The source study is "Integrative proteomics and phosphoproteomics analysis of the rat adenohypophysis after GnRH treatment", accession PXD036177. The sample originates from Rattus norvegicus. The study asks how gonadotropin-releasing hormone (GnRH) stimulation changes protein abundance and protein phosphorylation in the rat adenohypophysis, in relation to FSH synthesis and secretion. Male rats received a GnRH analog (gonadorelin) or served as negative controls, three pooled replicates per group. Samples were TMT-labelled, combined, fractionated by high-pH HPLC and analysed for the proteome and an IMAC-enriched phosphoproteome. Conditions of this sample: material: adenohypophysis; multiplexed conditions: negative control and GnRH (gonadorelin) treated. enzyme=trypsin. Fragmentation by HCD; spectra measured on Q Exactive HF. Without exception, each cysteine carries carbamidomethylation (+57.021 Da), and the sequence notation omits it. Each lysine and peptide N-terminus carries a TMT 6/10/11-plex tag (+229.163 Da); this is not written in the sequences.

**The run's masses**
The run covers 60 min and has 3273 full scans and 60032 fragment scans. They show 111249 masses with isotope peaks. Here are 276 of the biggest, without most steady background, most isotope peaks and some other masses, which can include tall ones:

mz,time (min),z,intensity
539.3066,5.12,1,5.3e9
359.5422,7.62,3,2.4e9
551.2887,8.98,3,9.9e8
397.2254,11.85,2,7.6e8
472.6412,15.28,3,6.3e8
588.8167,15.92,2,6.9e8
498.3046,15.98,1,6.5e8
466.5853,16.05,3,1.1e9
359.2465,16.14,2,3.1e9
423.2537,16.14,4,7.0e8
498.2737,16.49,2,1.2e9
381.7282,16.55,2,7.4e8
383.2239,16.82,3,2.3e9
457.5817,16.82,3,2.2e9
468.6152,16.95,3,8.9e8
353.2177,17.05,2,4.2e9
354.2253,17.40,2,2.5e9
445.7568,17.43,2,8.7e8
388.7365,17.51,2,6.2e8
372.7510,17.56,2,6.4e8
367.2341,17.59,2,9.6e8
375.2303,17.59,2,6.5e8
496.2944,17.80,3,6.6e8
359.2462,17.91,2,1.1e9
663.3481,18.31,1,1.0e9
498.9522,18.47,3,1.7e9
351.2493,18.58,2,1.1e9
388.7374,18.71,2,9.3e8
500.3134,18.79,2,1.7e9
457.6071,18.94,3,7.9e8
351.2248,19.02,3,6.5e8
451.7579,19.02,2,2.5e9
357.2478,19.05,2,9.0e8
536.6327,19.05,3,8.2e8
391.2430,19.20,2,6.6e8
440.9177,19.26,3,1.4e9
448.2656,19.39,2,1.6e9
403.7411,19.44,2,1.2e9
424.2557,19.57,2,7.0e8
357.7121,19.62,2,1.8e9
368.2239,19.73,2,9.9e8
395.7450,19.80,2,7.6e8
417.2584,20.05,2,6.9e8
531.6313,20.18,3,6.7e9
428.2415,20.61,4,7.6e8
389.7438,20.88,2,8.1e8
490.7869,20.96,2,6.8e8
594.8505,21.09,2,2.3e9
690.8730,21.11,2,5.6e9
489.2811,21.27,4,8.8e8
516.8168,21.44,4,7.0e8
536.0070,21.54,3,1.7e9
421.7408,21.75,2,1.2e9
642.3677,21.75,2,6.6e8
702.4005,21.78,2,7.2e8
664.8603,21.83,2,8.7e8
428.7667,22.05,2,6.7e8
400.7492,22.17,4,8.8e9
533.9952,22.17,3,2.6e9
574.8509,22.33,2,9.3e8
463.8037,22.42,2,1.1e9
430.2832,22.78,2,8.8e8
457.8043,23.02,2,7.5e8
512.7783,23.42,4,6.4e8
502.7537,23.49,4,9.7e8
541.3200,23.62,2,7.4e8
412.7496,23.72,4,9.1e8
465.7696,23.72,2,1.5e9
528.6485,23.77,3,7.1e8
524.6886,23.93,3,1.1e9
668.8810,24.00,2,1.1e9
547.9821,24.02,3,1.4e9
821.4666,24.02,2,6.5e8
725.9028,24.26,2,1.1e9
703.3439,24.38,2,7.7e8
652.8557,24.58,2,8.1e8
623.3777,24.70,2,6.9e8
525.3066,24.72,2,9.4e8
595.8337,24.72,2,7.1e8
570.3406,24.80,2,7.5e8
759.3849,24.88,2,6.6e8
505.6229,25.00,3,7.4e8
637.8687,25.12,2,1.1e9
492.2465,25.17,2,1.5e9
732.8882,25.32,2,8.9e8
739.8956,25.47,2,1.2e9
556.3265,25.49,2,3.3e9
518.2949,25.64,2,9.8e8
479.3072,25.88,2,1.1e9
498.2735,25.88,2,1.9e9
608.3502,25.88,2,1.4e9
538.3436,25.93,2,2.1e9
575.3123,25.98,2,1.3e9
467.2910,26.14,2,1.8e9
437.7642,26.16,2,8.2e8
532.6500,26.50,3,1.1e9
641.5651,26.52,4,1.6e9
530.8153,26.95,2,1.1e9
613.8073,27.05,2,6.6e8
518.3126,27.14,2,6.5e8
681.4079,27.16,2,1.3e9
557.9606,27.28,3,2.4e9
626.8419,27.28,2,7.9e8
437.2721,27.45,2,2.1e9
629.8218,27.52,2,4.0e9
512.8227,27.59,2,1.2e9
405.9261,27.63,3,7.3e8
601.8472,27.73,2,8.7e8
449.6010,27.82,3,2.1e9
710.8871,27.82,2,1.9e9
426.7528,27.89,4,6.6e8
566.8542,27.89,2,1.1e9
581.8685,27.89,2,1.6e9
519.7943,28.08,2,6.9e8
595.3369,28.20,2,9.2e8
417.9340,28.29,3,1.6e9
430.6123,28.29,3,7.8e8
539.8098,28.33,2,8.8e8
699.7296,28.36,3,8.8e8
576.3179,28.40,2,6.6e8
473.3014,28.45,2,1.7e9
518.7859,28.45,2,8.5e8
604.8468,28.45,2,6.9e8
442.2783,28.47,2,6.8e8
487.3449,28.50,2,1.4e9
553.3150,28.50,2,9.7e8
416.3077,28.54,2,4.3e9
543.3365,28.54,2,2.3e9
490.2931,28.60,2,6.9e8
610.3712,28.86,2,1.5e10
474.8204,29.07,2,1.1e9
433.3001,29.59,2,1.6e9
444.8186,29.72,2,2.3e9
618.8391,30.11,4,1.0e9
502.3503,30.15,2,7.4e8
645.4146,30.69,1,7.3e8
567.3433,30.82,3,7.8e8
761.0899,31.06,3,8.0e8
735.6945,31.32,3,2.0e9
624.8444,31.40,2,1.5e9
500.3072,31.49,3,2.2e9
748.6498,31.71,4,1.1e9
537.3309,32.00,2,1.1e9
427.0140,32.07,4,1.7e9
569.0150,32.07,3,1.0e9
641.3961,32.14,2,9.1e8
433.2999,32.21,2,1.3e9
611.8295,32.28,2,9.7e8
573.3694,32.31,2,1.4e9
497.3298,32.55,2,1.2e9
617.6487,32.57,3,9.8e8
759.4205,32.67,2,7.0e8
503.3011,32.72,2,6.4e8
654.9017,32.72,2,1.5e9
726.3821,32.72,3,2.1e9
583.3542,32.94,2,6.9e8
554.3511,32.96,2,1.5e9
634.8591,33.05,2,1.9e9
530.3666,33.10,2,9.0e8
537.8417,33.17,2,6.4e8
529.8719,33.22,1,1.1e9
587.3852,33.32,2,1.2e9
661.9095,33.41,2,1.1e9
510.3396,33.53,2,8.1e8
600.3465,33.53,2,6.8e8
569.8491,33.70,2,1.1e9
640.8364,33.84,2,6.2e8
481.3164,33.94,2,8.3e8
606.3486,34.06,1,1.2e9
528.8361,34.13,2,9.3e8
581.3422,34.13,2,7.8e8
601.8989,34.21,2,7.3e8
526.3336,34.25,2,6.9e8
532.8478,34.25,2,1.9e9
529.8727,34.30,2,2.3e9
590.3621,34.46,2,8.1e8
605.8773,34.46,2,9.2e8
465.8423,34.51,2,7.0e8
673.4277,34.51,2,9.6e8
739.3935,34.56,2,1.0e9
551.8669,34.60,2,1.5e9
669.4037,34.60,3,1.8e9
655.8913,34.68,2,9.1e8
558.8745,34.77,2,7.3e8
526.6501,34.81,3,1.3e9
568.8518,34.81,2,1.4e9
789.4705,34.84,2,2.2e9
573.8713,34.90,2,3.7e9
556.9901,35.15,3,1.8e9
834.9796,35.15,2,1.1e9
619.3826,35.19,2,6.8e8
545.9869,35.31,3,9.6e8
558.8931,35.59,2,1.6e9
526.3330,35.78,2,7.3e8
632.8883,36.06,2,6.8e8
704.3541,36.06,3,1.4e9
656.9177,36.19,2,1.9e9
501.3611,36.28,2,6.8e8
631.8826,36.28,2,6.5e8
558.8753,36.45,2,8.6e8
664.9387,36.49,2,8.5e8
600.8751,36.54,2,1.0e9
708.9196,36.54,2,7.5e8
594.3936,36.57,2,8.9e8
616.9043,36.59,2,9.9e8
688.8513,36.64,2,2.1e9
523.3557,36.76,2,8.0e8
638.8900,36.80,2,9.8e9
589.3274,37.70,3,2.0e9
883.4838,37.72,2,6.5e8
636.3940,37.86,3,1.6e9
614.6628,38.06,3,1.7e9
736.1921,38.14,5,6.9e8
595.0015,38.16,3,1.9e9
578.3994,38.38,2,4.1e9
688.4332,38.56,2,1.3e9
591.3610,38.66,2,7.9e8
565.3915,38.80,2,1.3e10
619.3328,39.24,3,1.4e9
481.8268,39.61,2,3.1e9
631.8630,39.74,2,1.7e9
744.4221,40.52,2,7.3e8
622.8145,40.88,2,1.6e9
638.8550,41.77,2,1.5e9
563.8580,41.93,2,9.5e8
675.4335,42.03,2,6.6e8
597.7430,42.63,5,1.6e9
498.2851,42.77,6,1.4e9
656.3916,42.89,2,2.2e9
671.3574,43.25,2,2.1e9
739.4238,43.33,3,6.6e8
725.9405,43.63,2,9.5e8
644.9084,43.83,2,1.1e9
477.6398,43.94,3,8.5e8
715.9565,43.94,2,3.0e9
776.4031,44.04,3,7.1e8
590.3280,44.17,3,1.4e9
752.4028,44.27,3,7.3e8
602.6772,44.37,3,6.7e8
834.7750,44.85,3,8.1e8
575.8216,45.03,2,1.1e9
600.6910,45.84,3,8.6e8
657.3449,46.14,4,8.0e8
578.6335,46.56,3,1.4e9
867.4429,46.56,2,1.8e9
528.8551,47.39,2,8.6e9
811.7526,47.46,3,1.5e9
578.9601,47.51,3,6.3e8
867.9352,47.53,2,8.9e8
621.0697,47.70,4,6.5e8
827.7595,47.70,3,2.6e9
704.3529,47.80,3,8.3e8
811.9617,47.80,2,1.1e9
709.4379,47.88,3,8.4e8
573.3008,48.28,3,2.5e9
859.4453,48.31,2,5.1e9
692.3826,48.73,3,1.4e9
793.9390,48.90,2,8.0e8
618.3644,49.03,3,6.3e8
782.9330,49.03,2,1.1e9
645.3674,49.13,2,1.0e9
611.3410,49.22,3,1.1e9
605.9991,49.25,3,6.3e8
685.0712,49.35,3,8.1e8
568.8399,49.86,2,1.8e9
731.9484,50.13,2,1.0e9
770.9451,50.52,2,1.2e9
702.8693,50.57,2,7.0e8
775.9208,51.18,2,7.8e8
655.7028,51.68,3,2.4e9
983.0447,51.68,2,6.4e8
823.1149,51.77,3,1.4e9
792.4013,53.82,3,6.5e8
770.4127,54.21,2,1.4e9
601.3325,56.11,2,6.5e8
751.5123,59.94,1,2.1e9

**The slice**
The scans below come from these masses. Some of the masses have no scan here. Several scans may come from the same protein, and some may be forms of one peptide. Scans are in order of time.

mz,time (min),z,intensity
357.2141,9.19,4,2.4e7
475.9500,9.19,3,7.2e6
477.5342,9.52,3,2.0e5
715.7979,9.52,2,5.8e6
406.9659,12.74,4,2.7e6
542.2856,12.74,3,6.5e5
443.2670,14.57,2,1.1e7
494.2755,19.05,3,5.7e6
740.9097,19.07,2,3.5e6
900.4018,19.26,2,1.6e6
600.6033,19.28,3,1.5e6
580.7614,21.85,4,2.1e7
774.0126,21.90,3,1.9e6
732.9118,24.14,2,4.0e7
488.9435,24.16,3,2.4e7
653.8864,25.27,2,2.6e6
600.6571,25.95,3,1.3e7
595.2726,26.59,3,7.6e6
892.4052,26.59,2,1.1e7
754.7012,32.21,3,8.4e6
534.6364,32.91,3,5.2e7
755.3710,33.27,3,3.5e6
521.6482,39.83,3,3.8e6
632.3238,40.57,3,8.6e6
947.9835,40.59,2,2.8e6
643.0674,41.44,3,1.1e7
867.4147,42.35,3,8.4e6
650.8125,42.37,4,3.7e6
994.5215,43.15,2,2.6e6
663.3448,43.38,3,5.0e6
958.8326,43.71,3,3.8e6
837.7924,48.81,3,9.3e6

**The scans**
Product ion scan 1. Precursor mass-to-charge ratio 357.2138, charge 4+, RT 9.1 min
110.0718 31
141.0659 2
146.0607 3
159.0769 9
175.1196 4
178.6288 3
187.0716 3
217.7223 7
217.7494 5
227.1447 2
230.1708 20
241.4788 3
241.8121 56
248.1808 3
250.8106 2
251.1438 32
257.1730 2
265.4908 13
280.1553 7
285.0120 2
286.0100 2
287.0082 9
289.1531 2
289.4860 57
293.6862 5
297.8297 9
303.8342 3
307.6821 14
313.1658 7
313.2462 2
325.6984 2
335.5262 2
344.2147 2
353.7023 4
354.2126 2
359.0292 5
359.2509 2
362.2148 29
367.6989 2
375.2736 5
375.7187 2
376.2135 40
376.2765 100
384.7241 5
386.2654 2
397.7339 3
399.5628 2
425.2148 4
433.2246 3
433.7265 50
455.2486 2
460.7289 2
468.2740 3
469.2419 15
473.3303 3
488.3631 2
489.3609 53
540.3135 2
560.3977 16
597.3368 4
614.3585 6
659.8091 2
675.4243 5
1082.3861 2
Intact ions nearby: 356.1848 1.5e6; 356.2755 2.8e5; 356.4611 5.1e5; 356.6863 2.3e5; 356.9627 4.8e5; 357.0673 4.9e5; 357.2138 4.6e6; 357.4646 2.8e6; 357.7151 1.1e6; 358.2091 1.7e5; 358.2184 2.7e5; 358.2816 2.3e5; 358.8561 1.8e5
Explained peaks: y1 376.2765, y2 489.3609, y3 560.3977, y4 675.4243, b5 614.3585, b5++ 307.6821, b6++ 376.2135, b6+++ 251.1438, b7++ 433.7265, b7+++ 289.4860, b8++ 469.2419, b8+++ 313.1658, y1-NH3 359.2509, b4-NH3 540.3135, b5-NH3 597.3368, b6-NH3++ 367.6989, b7-NH3++ 425.2148, b8-NH3++ 460.7289, DA-CO internal 159.0769, DA internal 187.0716, immonium H 110.0718, cleaved tag 230.1708
Leading candidate: RGGGGHDALK
Match confidence: very strong, 99%
Alternatives: none
Source protein: Fibrillin-1 (Fbn1, A6HPX0)

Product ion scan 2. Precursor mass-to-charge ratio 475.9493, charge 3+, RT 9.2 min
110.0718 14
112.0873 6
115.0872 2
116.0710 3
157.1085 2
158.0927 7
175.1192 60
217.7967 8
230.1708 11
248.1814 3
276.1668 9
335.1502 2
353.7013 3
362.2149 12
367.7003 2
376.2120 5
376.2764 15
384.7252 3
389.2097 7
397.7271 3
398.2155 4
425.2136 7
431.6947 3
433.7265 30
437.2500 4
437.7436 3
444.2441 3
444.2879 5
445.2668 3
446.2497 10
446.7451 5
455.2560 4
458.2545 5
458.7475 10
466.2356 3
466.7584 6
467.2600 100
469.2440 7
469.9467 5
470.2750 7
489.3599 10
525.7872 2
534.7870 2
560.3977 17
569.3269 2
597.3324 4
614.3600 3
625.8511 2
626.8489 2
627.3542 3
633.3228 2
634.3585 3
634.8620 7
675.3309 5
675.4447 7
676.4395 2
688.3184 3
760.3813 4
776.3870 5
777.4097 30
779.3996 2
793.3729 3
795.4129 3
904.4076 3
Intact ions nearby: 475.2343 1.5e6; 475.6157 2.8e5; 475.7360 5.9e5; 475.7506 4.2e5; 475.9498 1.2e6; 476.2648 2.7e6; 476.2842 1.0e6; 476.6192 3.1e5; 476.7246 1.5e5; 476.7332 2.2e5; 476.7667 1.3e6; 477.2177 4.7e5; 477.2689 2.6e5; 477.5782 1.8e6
The same neutral mass as scan 1, at another charge and at about the same time. Shared peaks include scan 1's b5, b6++, b7++, b8++, y1, y2 and y3.
Explained peaks: y1 376.2764, y2 489.3599, y3 560.3977, b5 614.3600, b6++ 376.2120, b7++ 433.7265, b8++ 469.2440, b9++ 525.7872, y7-NH3++ 455.2560, b5-NH3 597.3324, b6-NH3++ 367.7003, b7-NH3++ 425.2136, precursor-H2O+++ 469.9467, precursor-NH3+++ 470.2750, immonium H 110.0718, immonium R-NH3 112.0873, cleaved tag 230.1708
Leading candidate: RGGGGHDALK
Match confidence: strong, 95%
Alternatives: none
Source protein: Fibrillin-1 (Fbn1, A6HPX0)

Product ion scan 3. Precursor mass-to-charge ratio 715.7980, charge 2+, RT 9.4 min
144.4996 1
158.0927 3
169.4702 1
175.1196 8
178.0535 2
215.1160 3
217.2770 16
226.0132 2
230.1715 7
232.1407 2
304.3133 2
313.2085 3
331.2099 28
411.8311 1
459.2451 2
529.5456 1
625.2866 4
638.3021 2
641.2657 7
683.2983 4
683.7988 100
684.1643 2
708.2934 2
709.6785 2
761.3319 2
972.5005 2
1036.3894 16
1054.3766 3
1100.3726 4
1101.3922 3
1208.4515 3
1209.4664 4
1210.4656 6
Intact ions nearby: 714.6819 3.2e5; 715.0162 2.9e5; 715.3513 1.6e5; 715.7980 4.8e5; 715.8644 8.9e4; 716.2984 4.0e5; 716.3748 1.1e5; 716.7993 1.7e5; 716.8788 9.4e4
Explained peaks: y1 175.1196, y2 232.1407, y3 331.2099, y8 1054.3766, b6 1100.3726, y1-NH3 158.0927, y2-NH3 215.1160, y8-H2O 1036.3894, b4-CH4SO 761.3319, precursor-CH4SO++ 683.7988, cleaved tag 230.1715
Leading candidate: M[+15.9949]QCCCDVGR
Match confidence: very strong, 98%
Alternatives: none
Source protein: Fibrillin-1 (Fbn1, A6HPX0)

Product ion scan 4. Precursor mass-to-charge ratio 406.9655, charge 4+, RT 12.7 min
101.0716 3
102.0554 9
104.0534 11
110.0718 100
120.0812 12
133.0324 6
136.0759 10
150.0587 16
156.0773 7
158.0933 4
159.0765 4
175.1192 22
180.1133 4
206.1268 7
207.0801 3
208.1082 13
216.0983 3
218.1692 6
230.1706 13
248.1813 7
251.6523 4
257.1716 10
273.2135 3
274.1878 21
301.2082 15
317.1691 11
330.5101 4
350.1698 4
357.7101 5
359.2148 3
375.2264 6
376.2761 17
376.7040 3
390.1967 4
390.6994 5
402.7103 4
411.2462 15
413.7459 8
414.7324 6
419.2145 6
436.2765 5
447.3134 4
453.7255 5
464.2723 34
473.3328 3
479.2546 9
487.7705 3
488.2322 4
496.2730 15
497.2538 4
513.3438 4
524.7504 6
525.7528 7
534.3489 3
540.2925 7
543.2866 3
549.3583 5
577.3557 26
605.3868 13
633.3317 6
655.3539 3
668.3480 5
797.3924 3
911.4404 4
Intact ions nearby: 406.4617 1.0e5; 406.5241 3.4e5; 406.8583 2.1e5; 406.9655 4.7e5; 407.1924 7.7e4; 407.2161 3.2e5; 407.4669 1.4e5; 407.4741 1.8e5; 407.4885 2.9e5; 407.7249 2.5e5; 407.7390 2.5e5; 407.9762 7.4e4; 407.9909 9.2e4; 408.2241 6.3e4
Explained peaks: y1 175.1192, y2 274.1878, y3 411.2462, y3++ 206.1268, y4 540.2925, y5 668.3480, y6 797.3924, y7 911.4404, y8++ 524.7504, y8+++ 350.1698, b1 301.2082, b2 464.2723, b3 577.3557, b4++ 357.7101, b5++ 414.7324, b6++ 479.2546, b7++ 543.2866, y1-NH3 158.0933, y6-H2O++ 390.1967, a1 273.2135, a2 436.2765, a3 549.3583, precursor-NH3++++ 402.7103, immonium Q 101.0716, immonium E 102.0554, immonium H 110.0718, immonium Y 136.0759, cleaved tag 230.1706
Leading candidate: AYLHNEQEHVR
Match confidence: very strong, 99%
Alternatives: none
Source protein: Serine/threonine-protein kinase LMTK2 (Lmtk2, D3ZBH5)

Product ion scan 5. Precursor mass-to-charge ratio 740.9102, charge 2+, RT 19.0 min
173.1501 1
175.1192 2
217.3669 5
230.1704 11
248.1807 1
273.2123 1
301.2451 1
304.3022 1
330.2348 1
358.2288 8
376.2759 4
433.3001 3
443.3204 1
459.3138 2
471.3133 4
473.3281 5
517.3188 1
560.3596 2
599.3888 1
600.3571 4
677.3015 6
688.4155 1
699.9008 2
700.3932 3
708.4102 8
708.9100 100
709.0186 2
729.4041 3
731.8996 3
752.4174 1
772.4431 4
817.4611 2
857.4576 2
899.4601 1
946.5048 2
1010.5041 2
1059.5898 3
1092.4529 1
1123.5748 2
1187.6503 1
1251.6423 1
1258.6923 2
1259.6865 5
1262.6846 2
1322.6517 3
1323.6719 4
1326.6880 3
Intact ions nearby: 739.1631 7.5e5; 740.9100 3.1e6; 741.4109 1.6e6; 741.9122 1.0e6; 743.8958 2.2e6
Explained peaks: y1 376.2759, y4 752.4174, y6 1010.5041, b1 358.2288, b2 471.3133, b3 600.3571, b4 729.4041, b5 857.4576, y2-CH4SO 459.3138, y3-CH4SO 560.3596, y4-CH4SO 688.4155, y5-CH4SO 817.4611, y6-CH4SO 946.5048, y7-CH4SO 1059.5898, a1 330.2348, a2 443.3204, precursor-CH4SO++ 708.9100, precursor-H2O++ 731.8996, cleaved tag 230.1704
Leading candidate: QIEEQTM[+15.9949]K
Match confidence: very strong, 99%
Alternatives: none
Source protein: Radixin (Rdx, Q5PQK5)

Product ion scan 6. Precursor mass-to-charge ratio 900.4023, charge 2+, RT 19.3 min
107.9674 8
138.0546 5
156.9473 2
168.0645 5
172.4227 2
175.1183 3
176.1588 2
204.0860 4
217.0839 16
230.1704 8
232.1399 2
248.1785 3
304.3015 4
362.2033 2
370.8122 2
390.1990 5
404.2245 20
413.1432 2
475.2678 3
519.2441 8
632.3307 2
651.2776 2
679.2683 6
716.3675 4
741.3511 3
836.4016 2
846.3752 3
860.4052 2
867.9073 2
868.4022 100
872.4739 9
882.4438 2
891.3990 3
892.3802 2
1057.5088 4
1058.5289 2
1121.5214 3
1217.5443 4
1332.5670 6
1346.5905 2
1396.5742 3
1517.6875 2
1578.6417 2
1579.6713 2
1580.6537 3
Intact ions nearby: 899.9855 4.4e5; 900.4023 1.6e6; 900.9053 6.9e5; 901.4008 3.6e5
Explained peaks: y1 175.1183, y2 232.1399, y4 404.2245, y6 632.3307, y11 1121.5214, b1 390.1990, b2 519.2441, b3 679.2683, b10 1396.5742, y13-CH4SO 1346.5905, b9-CH4SO 1217.5443, b10-CH4SO 1332.5670, a1 362.2033, a3 651.2776, precursor-CH4SO++ 868.4022, precursor-H2O++ 891.3990, cleaved tag 230.1704
Leading candidate: CECPSGM[+15.9949]TLDATGR
Match confidence: very strong, 99%
Alternatives: none
Source protein: Fibrillin-1 (Fbn1, A6HPX0)

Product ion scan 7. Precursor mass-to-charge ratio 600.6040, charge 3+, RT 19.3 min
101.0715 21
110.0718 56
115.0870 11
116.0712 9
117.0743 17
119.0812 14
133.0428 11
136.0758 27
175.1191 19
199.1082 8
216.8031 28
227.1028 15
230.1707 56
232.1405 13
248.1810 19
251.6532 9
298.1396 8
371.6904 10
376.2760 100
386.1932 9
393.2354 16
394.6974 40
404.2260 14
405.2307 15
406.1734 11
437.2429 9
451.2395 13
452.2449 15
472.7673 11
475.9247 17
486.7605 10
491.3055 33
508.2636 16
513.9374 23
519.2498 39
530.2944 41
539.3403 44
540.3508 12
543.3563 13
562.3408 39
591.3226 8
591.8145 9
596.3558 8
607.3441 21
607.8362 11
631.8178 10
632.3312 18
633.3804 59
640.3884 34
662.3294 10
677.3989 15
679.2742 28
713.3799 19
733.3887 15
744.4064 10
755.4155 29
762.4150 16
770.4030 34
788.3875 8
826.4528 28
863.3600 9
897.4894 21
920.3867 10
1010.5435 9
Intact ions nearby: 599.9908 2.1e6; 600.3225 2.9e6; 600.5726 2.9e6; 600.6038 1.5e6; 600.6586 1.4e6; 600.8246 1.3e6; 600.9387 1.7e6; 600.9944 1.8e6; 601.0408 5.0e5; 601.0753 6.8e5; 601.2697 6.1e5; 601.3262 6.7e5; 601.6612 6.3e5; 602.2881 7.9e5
Same neutral mass as scan 6, in a different charge state and at about the same time. Recurring here: that scan's b2, b3, y1, y2, y4 and y6.
Explained peaks: y1 175.1191, y2 232.1405, y4 404.2260, y6 632.3312, y7 733.3887, b2 519.2498, b3 679.2742, b5 863.3600, b6 920.3867, immonium C(cam) 133.0428, cleaved tag 230.1707
Leading candidate: CECPSGM[+15.9949]TLDATGR
Match confidence: strong, 90%
Alternatives: none
Source protein: Fibrillin-1 (Fbn1, A6HPX0)

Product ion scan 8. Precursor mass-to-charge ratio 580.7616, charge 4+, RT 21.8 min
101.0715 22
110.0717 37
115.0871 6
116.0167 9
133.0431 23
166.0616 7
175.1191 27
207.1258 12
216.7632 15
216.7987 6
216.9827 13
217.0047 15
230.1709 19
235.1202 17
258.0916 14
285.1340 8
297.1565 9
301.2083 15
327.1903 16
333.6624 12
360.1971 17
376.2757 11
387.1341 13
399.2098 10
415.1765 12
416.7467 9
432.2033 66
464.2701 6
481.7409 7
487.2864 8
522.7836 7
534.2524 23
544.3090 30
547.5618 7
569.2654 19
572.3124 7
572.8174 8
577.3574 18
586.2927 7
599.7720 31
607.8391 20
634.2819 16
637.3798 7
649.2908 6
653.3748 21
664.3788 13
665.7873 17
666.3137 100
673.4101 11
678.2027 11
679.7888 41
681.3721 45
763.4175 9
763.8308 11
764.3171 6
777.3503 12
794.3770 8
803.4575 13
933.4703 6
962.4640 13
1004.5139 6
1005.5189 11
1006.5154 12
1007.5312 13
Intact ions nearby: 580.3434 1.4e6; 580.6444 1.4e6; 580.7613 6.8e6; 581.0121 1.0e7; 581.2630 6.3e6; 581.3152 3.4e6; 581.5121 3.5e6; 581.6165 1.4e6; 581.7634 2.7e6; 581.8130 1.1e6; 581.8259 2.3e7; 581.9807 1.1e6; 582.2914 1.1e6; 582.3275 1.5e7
Explained peaks: y1 175.1191, y3 432.2033, y4 569.2654, y4++ 285.1340, y5 666.3137, y5++ 333.6624, y6 794.3770, y8 962.4640, y8++ 481.7409, b1 301.2083, b2 487.2864, b3 544.3090, b4 681.3721, b7++ 534.2524, b8++ 599.7720, b9++ 679.7888, b11++ 763.8308, y3-NH3 415.1765, y5-NH3 649.2908, y6-NH3 777.3503, a4 653.3748, HP-CO internal 207.1258, HP internal 235.1202, PC internal 258.0916, PAQ internal 297.1565, PCE internal 387.1341, PCEMC internal 678.2027, immonium Q 101.0715, immonium H 110.0717, immonium C(cam) 133.0431, cleaved tag 230.1709
Leading candidate: AWGHPCEMCPAQPHPCR
Match confidence: very strong, 99%
Alternatives: none
Source protein: Fibrillin-1 (Fbn1, A6HPX0)

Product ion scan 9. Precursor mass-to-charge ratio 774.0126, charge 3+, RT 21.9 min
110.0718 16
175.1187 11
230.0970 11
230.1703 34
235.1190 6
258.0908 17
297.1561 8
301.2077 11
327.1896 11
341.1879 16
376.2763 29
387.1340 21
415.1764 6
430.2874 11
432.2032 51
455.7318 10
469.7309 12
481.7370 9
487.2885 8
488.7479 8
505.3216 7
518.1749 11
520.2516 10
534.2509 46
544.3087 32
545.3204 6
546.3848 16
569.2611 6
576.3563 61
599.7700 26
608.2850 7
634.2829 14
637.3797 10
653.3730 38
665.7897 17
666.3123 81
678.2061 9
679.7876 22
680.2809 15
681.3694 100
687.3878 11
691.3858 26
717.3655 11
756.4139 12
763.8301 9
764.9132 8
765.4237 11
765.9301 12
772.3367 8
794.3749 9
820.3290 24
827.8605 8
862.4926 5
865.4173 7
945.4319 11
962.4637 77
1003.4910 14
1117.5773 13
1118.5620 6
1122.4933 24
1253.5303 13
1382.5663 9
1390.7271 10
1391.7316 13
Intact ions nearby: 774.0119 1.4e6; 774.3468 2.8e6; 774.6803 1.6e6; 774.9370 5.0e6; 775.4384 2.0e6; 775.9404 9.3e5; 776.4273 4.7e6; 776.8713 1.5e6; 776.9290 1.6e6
The same neutral mass as scan 8, at another charge and at about the same time. The peaks in common include scan 8's b11++, y1, y3, y4, y5, y6, y8 and y8++.
Explained peaks: y1 175.1187, y3 432.2032, y4 569.2611, y5 666.3123, y6 794.3749, y7 865.4173, y8 962.4637, y8++ 481.7370, y9 1122.4933, y10 1253.5303, y11 1382.5663, y13++ 820.3290, b1 301.2077, b2 487.2885, b3 544.3087, b4 681.3694, b4++ 341.1879, b6++ 469.7309, b7++ 534.2509, b8++ 599.7700, b9++ 679.7876, b11++ 763.8301, b12++ 827.8605, y3-NH3 415.1764, y8-NH3 945.4319, a4 653.3730, PC-CO internal 230.0970, HP internal 235.1190, PC internal 258.0908, PAQ internal 297.1561, PCE internal 387.1340, PCEM internal 518.1749, PCEMC internal 678.2061, immonium H 110.0718, cleaved tag 230.1703
Leading candidate: AWGHPCEMCPAQPHPCR
Match confidence: very strong, 99%
Alternatives: none
Source protein: Fibrillin-1 (Fbn1, A6HPX0)

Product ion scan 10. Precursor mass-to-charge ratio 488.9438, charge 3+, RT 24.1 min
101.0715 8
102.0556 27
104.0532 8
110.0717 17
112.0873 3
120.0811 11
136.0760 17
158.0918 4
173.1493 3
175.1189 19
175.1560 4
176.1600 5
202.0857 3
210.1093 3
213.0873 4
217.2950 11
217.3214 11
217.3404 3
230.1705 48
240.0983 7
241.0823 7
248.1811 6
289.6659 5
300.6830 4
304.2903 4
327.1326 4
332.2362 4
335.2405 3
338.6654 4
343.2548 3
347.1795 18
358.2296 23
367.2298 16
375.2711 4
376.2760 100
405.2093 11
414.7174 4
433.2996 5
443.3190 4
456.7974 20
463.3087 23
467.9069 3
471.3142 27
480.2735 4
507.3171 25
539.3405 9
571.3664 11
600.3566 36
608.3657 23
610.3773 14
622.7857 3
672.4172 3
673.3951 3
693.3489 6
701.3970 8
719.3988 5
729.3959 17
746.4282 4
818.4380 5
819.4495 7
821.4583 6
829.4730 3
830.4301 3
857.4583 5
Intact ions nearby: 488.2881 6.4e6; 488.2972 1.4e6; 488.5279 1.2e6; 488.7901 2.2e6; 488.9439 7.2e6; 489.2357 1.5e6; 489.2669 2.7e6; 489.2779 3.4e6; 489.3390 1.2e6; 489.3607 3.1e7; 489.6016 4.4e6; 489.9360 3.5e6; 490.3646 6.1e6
Relative to scan 5, the neutral mass is about 16.00 Da lighter. Recurring here: that scan's b1, b2, b3, b4, b5 and y1.
Explained peaks: y1 376.2760, y2 507.3171, y3 608.3657, b1 358.2296, b2 471.3142, b3 600.3566, b4 729.3959, b5 857.4583, y4-NH3 719.3988, a2 443.3190, immonium Q 101.0715, immonium E 102.0556, immonium M 104.0532, cleaved tag 230.1705
Leading candidate: QIEEQTMK
Match confidence: very strong, 99%
Alternatives: none
Source protein: Radixin (Rdx, Q5PQK5)

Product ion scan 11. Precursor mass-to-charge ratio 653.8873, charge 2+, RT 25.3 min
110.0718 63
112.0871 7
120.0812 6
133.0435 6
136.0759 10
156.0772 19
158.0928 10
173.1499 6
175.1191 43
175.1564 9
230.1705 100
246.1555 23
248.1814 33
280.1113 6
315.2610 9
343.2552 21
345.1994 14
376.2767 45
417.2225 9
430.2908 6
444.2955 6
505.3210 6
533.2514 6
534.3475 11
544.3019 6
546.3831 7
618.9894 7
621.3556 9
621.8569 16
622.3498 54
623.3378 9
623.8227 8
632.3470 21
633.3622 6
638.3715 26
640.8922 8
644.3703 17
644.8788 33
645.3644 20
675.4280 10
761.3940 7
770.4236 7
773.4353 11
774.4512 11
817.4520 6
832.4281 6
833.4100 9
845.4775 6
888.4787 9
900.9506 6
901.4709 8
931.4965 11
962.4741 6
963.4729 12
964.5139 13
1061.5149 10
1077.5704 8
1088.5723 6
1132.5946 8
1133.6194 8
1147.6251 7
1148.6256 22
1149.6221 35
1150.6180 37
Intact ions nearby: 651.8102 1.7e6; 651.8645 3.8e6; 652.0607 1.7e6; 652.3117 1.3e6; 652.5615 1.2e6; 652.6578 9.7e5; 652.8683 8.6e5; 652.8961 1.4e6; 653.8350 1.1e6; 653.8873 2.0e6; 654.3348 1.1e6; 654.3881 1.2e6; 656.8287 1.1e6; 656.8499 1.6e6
Explained peaks: y1 376.2767, y3 546.3831, y4 675.4280, y7 964.5139, b1 343.2552, b2 430.2908, b4 632.3470, b5 761.3940, b6 832.4281, b7 931.4965, a1 315.2610, precursor-H2O++ 644.8788, cleaved tag 230.1705
Leading candidate: LSSDEAVK
Match confidence: very strong, 99%
Alternatives: none
Source protein: TRAF3-interacting protein 1 (Traf3ip1, Q5XIN3)

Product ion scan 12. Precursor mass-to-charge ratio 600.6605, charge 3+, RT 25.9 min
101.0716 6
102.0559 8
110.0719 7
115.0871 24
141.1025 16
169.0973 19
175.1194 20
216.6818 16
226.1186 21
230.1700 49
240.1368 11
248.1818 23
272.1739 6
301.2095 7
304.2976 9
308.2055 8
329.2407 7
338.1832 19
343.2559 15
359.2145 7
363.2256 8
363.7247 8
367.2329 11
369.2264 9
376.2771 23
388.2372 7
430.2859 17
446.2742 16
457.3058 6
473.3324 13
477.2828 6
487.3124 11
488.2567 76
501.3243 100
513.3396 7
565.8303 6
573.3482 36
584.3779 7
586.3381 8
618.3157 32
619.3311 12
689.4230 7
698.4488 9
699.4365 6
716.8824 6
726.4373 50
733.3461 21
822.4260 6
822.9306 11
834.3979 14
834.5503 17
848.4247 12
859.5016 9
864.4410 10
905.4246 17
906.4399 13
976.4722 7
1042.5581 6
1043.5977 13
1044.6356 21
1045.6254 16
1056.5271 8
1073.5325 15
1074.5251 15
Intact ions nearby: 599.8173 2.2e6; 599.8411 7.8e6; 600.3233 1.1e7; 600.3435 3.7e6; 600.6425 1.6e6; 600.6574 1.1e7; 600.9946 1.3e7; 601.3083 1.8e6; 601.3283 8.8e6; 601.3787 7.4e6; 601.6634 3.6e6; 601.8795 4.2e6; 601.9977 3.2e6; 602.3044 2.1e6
Explained peaks: y1 175.1194, y4 446.2742, y6 618.3157, y7 733.3461, y8 834.3979, y9 905.4246, y10 976.4722, y11 1073.5325, b1 329.2407, b2 430.2859, b3 501.3243, b5 726.4373, a3 473.3324, PAA internal 240.1368, immonium Q 101.0716, cleaved tag 230.1700
Leading candidate: VTAPQPAATN[+0.9840]GDLASR via the M+1 peak
Match confidence: moderate, 65%
Alternatives: none
Source protein: Calcium-transporting ATPase type 2C member 1 (Atp2c1, Q64566), if the peptide is right

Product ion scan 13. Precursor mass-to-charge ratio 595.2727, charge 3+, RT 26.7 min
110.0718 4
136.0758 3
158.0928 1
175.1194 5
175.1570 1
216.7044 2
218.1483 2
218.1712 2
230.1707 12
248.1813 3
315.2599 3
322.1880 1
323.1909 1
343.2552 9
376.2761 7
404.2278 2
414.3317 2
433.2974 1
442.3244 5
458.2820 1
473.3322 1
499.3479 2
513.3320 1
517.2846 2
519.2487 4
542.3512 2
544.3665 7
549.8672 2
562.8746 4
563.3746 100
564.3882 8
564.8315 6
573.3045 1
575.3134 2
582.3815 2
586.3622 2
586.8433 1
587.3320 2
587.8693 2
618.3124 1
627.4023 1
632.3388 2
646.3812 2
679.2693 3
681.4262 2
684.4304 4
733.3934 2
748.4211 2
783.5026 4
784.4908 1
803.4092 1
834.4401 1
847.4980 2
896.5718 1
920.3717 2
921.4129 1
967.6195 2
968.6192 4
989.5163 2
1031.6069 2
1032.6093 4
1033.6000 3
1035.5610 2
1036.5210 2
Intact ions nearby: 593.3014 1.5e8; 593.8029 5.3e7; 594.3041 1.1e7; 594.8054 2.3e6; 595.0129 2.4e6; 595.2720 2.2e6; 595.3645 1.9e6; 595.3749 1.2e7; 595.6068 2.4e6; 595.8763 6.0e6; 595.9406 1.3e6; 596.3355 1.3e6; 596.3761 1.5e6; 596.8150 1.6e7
Relative to scan 6, this peptide measures about 15.99 Da lighter. Recurring here: scan 6's b2, b3, y1, y4 and y6.
Explained peaks: y1 175.1194, y4 404.2278, y6 632.3388, y7 733.3934, b2 519.2487, b3 679.2693, b6 920.3717, y1-NH3 158.0928, cleaved tag 230.1707
Leading candidate: CECPSGMTLDATGR
Match confidence: strong, 90%
Alternatives: none
Source protein: Fibrillin-1 (Fbn1, A6HPX0)

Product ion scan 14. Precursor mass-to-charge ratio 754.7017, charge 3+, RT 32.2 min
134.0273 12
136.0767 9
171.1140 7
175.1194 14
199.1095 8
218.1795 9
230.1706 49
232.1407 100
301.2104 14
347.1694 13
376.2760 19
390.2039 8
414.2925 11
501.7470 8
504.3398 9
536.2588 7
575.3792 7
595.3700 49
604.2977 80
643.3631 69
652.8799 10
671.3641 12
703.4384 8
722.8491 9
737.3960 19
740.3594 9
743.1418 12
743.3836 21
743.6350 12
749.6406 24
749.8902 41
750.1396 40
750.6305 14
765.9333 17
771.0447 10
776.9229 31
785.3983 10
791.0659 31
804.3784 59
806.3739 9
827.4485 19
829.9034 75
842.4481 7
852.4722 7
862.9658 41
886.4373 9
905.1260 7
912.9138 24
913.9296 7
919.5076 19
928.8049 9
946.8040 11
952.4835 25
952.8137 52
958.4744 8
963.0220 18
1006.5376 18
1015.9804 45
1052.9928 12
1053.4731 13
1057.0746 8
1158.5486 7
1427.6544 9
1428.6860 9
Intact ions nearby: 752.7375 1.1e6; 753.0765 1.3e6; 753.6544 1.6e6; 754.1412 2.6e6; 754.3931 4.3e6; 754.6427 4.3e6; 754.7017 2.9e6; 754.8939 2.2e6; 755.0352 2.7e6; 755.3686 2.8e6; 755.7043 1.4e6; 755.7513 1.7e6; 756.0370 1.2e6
Explained peaks: y1 175.1194, y2 232.1407, y3 347.1694, y14++ 829.9034, b1 390.2039, b3 604.2977, b14++ 958.4744, b15++ 1015.9804, b5-NH3 842.4481, immonium Y 136.0767, cleaved tag 230.1706
Leading candidate: CVDVRPGYCYTTLTN[+0.9840]GR
Match confidence: weak, 50%
Alternatives: none
Source protein: Fibrillin-1 (Fbn1, A6HPX0), if the peptide is right

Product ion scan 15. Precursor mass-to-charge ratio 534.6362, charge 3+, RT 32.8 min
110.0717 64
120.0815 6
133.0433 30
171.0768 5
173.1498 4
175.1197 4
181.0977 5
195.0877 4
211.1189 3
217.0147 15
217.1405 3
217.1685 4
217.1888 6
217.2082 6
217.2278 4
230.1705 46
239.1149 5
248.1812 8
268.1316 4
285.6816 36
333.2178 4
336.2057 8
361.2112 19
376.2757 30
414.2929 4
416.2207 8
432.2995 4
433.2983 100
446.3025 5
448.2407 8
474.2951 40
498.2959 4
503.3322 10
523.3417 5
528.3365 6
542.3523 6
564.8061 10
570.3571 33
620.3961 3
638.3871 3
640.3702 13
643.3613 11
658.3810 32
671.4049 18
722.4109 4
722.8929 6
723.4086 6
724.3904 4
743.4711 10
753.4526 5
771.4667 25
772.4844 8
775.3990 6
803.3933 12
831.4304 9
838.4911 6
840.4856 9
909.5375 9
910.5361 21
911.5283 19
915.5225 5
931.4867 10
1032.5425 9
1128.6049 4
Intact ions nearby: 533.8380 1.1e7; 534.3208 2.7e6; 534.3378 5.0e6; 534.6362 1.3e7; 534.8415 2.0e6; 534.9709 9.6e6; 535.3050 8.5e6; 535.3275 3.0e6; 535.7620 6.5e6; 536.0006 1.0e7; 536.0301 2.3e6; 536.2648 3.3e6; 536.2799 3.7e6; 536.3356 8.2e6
Explained peaks: y1 376.2757, y2 433.2983, y3 570.3571, y3++ 285.6816, y4 671.4049, y4++ 336.2057, y5 831.4304, y5++ 416.2207, y8 1128.6049, y8++ 564.8061, b1 361.2112, b2 474.2951, b4 658.3810, b5 771.4667, b6 931.4867, b7 1032.5425, b4-H2O 640.3702, b5-H2O 753.4526, a1 333.2178, a2 446.3025, a5 743.4711, HG internal 195.0877, TH-CO internal 211.1189, TH internal 239.1149, immonium H 110.0717, immonium C(cam) 133.0433, cleaved tag 230.1705
Leading candidate: MIPSLCTHGK
Match confidence: very strong, 99%
Alternatives: none
Source protein: Fibrillin-1 (Fbn1, A6HPX0)

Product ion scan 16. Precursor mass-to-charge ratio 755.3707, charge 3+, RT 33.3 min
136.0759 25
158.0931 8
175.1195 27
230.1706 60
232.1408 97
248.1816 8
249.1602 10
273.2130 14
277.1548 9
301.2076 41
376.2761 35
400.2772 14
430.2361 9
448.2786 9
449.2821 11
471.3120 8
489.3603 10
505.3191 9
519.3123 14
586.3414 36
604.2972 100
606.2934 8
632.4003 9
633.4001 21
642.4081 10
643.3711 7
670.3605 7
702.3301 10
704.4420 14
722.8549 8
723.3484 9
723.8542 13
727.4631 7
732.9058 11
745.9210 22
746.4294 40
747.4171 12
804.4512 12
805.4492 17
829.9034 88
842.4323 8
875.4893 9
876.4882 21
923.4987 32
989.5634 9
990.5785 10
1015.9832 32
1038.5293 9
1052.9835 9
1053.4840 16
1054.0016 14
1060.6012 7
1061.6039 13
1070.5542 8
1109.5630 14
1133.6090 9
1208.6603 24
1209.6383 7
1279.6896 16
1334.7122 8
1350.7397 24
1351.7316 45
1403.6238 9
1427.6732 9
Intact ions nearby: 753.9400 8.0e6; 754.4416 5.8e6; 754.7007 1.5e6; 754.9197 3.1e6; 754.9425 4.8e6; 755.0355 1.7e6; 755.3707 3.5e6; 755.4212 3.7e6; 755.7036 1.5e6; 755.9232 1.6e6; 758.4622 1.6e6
Explained peaks: no assignments
Leading candidate: no reliable match

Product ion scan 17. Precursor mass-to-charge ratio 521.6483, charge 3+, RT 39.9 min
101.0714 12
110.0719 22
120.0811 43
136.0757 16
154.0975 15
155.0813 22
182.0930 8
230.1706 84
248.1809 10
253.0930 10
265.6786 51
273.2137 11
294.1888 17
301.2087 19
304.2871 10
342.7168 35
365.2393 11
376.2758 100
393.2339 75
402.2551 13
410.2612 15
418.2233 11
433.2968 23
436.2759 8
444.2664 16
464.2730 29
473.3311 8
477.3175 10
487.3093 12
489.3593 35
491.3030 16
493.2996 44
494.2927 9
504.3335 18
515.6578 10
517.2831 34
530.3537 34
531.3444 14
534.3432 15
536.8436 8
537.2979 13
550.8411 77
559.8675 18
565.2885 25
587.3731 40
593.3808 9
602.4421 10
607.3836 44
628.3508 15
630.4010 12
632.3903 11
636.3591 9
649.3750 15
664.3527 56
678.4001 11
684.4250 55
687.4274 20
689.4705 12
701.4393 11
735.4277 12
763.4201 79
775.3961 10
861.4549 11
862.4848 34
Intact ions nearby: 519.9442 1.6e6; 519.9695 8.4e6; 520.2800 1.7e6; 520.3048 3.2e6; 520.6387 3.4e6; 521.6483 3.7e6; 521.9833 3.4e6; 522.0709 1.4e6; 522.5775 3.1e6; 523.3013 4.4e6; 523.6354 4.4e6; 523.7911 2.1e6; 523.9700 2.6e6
Explained peaks: y1 376.2758, y2 489.3593, y3 602.4421, y4 689.4705, b1 301.2087, b2 402.2551, b4 628.3508, b5 775.3961, a1 273.2137, cleaved tag 230.1706
Leading candidate: ATPEM[+15.9949]VSLLK
Match confidence: strong, 90%
Alternatives: none
Source protein: Glutaryl-CoA dehydrogenase, mitochondrial (Gcdh, A6IY64)

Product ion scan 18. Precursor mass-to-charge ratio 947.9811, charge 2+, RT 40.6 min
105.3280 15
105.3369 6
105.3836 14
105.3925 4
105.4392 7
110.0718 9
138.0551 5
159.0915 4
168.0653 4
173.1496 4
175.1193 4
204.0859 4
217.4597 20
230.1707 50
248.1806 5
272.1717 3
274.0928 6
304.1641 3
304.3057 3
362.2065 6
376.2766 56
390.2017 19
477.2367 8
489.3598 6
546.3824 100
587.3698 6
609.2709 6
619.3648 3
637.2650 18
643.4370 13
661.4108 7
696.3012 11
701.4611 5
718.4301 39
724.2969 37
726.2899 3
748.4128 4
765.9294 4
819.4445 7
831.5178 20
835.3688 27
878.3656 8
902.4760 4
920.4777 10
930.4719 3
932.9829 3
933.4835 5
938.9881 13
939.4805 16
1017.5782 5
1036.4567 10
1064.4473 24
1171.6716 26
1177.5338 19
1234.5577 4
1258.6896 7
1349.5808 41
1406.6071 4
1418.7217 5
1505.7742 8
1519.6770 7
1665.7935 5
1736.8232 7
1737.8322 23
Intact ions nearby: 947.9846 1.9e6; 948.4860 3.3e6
Explained peaks: y1 376.2766, y2 489.3598, y3 546.3824, y4 661.4108, y5 718.4301, y6 831.5178, y9 1171.6716, y10 1258.6896, y11 1418.7217, y12 1505.7742, b1 390.2017, b2 477.2367, b3 637.2650, b4 724.2969, b6 878.3656, b7 1064.4473, b8 1177.5338, b9 1234.5577, b10 1349.5808, b11 1406.6071, b12 1519.6770, a1 362.2065, a3 609.2709, a4 696.3012, a7 1036.4567, precursor-H2O++ 938.9881, precursor-NH3++ 939.4805, immonium W 159.0915, cleaved tag 230.1707
Leading candidate: CSCSPGWIGDGIK
Match confidence: very strong, 99%
Alternatives: none
Source protein: Fibrillin-1 (Fbn1, A6HPX0)

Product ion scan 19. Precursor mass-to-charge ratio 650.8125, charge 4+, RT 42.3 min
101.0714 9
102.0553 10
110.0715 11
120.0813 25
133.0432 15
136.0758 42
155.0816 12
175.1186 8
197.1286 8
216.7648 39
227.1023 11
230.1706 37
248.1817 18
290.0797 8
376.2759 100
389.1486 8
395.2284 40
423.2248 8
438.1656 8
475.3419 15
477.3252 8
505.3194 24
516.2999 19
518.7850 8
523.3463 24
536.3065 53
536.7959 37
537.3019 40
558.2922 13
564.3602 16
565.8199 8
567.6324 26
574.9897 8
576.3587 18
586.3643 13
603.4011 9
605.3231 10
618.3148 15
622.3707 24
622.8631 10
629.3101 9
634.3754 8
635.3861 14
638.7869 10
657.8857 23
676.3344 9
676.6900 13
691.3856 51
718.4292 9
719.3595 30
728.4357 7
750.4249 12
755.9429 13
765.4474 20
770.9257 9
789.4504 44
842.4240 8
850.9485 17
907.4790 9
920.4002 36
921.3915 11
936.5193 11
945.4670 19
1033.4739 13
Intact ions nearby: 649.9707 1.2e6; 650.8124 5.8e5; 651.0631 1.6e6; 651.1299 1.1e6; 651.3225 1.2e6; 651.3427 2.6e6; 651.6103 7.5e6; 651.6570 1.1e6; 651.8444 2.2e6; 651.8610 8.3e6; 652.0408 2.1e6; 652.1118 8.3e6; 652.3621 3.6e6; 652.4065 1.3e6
Explained peaks: y1 376.2759, y2 536.3065, y5 789.4504, y5++ 395.2284, y6 936.5193, b3 516.2999, b4 676.3344, b6 920.4002, b7 1033.4739, CEV internal 389.1486, immonium Q 101.0714, immonium E 102.0553, immonium F 120.0813, immonium C(cam) 133.0432, cleaved tag 230.1706
Leading candidate: GTQCEDINECEVFPGVCK
Match confidence: very strong, 99%
Alternatives: none
Source protein: Fibrillin-1 (Fbn1, A6HPX0)
Another precursor seems to contribute: MAGETPELTLEQPPQDASTK (4+), giving y2 477.3252, y3 564.3602, b4 618.3148, b5 719.3595, y5 750.4249

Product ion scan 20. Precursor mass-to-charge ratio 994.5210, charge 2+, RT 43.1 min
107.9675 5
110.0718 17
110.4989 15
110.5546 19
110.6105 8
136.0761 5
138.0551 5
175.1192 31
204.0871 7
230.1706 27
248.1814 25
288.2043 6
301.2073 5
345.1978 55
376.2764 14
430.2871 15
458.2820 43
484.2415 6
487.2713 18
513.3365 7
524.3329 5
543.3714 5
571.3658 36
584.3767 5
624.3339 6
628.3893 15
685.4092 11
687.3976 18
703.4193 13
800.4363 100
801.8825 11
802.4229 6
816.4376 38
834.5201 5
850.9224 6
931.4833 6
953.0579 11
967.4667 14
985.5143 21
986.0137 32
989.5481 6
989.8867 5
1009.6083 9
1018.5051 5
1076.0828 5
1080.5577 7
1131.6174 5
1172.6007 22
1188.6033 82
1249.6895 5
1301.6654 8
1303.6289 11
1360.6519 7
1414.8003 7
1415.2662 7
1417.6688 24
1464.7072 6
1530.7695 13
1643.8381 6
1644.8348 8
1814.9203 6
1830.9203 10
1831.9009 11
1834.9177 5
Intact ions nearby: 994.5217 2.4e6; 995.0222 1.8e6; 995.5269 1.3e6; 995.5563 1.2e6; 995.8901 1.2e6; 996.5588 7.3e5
Explained peaks: y1 175.1192, y2 288.2043, y4 524.3329, y5 687.3976, y6 816.4376, y8 1018.5051, y10 1188.6033, y11 1303.6289, y12 1360.6519, y13 1417.6688, y14 1530.7695, y15 1643.8381, b1 345.1978, b2 458.2820, b3 571.3658, b4 628.3893, b5 685.4092, b6 800.4363, b10 1172.6007, b12 1464.7072, b14++ 850.9224, a2 430.2871, a3 543.3714, precursor-H2O++ 985.5143, precursor-NH3++ 986.0137, immonium H 110.0718, immonium Y 136.0761, cleaved tag 230.1706, y15 M+1 1644.8348
Leading candidate: DILGGN[+0.9840]GISDEYHVIR
Match confidence: very strong, 99%
Alternatives: none
Source protein: Glutaryl-CoA dehydrogenase, mitochondrial (Gcdh, A6IY64)

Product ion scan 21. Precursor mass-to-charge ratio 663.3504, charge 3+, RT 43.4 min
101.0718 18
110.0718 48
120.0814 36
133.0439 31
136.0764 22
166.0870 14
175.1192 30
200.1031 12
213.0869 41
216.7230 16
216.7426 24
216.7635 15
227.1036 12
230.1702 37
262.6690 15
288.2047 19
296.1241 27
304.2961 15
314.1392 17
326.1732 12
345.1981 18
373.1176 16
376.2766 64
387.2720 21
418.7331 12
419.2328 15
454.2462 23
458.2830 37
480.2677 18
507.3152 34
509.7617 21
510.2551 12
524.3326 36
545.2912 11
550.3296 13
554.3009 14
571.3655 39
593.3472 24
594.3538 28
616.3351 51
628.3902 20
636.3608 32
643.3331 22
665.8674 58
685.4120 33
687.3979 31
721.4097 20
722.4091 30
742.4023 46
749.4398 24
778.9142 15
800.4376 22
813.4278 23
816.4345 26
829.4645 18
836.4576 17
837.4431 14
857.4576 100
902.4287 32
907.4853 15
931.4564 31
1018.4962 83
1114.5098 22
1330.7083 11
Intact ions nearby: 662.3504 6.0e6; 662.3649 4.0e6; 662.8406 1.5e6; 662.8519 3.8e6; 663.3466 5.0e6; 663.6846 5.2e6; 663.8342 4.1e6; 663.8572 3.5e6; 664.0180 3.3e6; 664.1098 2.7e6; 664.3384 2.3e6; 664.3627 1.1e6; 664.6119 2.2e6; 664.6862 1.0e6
The same neutral mass as scan 20, in a different charge state and at about the same time. Shared peaks include scan 20's b5, b6, y1, y2, y4, y5, y6 and y8.
Explained peaks: y1 175.1192, y2 288.2047, y3 387.2720, y4 524.3326, y4++ 262.6690, y5 687.3979, y6 816.4345, y7 931.4564, y8 1018.4962, b1 345.1981, b2 458.2830, b3 571.3655, b4 628.3902, b5 685.4120, b6 800.4376, b7 857.4576, y15-H2O++ 813.4278, a7 829.4645, immonium H 110.0718, immonium Y 136.0764, cleaved tag 230.1702
Leading candidate: DILGGN[+0.9840]GISDEYHVIR
Match confidence: very strong, 99%
Alternatives: none
Source protein: Glutaryl-CoA dehydrogenase, mitochondrial (Gcdh, A6IY64)

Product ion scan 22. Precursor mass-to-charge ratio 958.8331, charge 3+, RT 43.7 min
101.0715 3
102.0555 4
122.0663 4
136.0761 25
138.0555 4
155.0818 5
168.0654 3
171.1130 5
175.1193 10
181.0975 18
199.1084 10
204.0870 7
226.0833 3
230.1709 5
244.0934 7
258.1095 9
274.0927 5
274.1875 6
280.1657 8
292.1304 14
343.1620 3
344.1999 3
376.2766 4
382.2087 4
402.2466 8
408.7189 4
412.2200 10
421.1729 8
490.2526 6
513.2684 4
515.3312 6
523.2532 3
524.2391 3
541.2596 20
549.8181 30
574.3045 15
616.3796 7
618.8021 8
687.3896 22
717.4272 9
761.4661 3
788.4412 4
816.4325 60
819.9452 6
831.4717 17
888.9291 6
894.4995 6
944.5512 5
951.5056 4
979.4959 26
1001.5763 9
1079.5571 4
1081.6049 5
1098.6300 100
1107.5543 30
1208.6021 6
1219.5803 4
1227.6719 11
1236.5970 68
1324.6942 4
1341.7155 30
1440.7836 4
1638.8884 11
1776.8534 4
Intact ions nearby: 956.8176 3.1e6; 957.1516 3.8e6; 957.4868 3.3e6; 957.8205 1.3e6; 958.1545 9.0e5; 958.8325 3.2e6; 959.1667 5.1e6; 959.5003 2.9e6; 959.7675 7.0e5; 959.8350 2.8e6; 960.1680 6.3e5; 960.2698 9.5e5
Explained peaks: y1 175.1193, y2 274.1875, y3 402.2466, y4 515.3312, y5 616.3796, y6 717.4272, y7 831.4717, y8 944.5512, y9 1001.5763, y10 1098.6300, y10++ 549.8181, y11 1227.6719, y12 1341.7155, y13 1440.7836, y15 1638.8884, y15++ 819.9452, b3 574.3045, b4 687.3896, b5 816.4325, b6 979.4959, b7 1107.5543, b8 1236.5970, b13 1776.8534, y10-NH3 1081.6049, y12-NH3 1324.6942, b8-NH3 1219.5803, a5 788.4412, a6 951.5056, a7 1079.5571, a8 1208.6021, PG internal 155.0818, GL internal 171.1130, PT-H2O internal 181.0975, PT internal 199.1084, NE-H2O internal 226.0833, NE internal 244.0934, QE internal 258.1095, YQ internal 292.1304, VNE internal 343.1620, PGLN internal 382.2087, PTVN internal 412.2200, EYQ internal 421.1729, PTVNE internal 541.2596, immonium Q 101.0715, immonium E 102.0555, immonium Y 136.0761, cleaved tag 230.1709
Leading candidate: TNEIEYQEPTVNEPGLNTTLQVR
Match confidence: very strong, 99%
Alternatives: none
Source protein: Calcium uptake protein 2, mitochondrial (Micu2, F1LMJ8)

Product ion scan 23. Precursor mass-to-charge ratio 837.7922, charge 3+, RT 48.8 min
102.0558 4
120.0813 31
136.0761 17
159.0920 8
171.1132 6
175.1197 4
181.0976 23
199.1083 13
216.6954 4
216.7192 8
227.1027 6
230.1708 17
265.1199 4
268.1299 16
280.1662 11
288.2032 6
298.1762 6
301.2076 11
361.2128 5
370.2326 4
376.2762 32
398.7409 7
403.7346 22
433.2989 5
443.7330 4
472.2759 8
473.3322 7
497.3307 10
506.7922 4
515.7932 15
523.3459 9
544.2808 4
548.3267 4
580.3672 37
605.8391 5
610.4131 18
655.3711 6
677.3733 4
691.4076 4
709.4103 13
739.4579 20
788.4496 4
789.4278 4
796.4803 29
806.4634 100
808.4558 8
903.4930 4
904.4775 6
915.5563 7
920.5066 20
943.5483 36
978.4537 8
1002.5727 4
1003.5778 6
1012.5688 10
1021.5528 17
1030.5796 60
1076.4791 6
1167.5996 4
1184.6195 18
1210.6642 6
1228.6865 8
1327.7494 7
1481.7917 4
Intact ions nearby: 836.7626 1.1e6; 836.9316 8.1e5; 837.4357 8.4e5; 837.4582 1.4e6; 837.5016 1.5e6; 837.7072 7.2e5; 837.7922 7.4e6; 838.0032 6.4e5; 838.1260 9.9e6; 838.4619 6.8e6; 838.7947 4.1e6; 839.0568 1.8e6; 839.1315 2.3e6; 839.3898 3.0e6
Explained peaks: y1 376.2762, y2 523.3459, y3 580.3672, y4 709.4103, y5 806.4634, y5++ 403.7346, y6 920.5066, y7 1021.5528, y8 1184.6195, y11 1481.7917, b1 301.2076, b3 497.3307, b4 610.4131, b5 739.4579, b6 796.4803, b7 943.5483, b8 1030.5796, b10 1228.6865, b11 1327.7494, y5-H2O 788.4496, y8-NH3 1167.5996, b8-H2O 1012.5688, b10-H2O 1210.6642, a7 915.5563, PT-CO internal 171.1132, PT-H2O internal 181.0976, PT internal 199.1083, PE internal 227.1027, YT internal 265.1199, PTV-H2O internal 280.1662, PTV internal 298.1762, immonium E 102.0558, immonium F 120.0813, immonium Y 136.0761, cleaved tag 230.1708
Leading candidate: APVIEGFSPTVYTNPEGFK
Match confidence: very strong, 99%
Alternatives: none
Source protein: HIG1 domain family, member 2A (Higd2a, F7FGX2)

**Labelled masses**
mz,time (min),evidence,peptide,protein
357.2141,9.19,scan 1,RGGGGHDALK,Fbn1
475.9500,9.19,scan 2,RGGGGHDALK,Fbn1
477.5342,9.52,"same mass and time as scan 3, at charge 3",M[+15.9949]QCCCDVGR,Fbn1
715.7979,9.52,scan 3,M[+15.9949]QCCCDVGR,Fbn1
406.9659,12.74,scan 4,AYLHNEQEHVR,Lmtk2
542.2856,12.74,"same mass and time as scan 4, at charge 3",AYLHNEQEHVR,Lmtk2
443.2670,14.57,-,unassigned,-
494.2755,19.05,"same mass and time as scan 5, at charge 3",QIEEQTM[+15.9949]K,Rdx
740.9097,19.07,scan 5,QIEEQTM[+15.9949]K,Rdx
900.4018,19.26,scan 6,CECPSGM[+15.9949]TLDATGR,Fbn1
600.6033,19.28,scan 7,CECPSGM[+15.9949]TLDATGR,Fbn1
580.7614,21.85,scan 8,AWGHPCEMCPAQPHPCR,Fbn1
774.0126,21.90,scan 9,AWGHPCEMCPAQPHPCR,Fbn1
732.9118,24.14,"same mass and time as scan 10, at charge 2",QIEEQTMK,Rdx
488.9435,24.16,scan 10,QIEEQTMK,Rdx
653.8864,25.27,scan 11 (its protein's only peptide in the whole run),LSSDEAVK,Traf3ip1 (rests on one peptide)
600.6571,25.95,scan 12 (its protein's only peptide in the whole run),VTAPQPAATN[+0.9840]GDLASR via the M+1 peak (uncertain),"Atp2c1, if the peptide is right (rests on one peptide)"
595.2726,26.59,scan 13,CECPSGMTLDATGR,Fbn1
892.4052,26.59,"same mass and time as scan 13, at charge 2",CECPSGMTLDATGR,Fbn1
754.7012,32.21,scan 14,CVDVRPGYCYTTLTN[+0.9840]GR (only a guess),"Fbn1, if the peptide is right"
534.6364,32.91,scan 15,MIPSLCTHGK,Fbn1
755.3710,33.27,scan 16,unassigned,-
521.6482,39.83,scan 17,ATPEM[+15.9949]VSLLK,Gcdh
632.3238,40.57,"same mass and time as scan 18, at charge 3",CSCSPGWIGDGIK,Fbn1
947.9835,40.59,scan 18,CSCSPGWIGDGIK,Fbn1
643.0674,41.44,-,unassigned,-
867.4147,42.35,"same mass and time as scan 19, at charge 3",GTQCEDINECEVFPGVCK,Fbn1
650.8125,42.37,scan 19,GTQCEDINECEVFPGVCK,Fbn1
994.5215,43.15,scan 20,DILGGN[+0.9840]GISDEYHVIR,Gcdh
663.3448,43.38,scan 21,DILGGN[+0.9840]GISDEYHVIR,Gcdh
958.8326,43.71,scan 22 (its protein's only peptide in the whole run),TNEIEYQEPTVNEPGLNTTLQVR,Micu2 (rests on one peptide)
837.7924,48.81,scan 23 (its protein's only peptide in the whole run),APVIEGFSPTVYTNPEGFK,Higd2a (rests on one peptide)

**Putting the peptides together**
- Scans 1, 2, 3, 6, 7, 8, 9, 13, 15, 18 and 19: 7 peptides of Fibrillin-1 (Fbn1, A6HPX0). These scans cover residues 45-54, 216-232, 356-364, 906-923, 936-949, 1035-1044 and 1349-1361 of its 2872 residues. Scan 14 may belong here too.
- Scans 17, 20 and 21: 2 peptides of Glutaryl-CoA dehydrogenase, mitochondrial (Gcdh, A6IY64). These scans cover residues 371-380 and 396-411 of its 447 residues.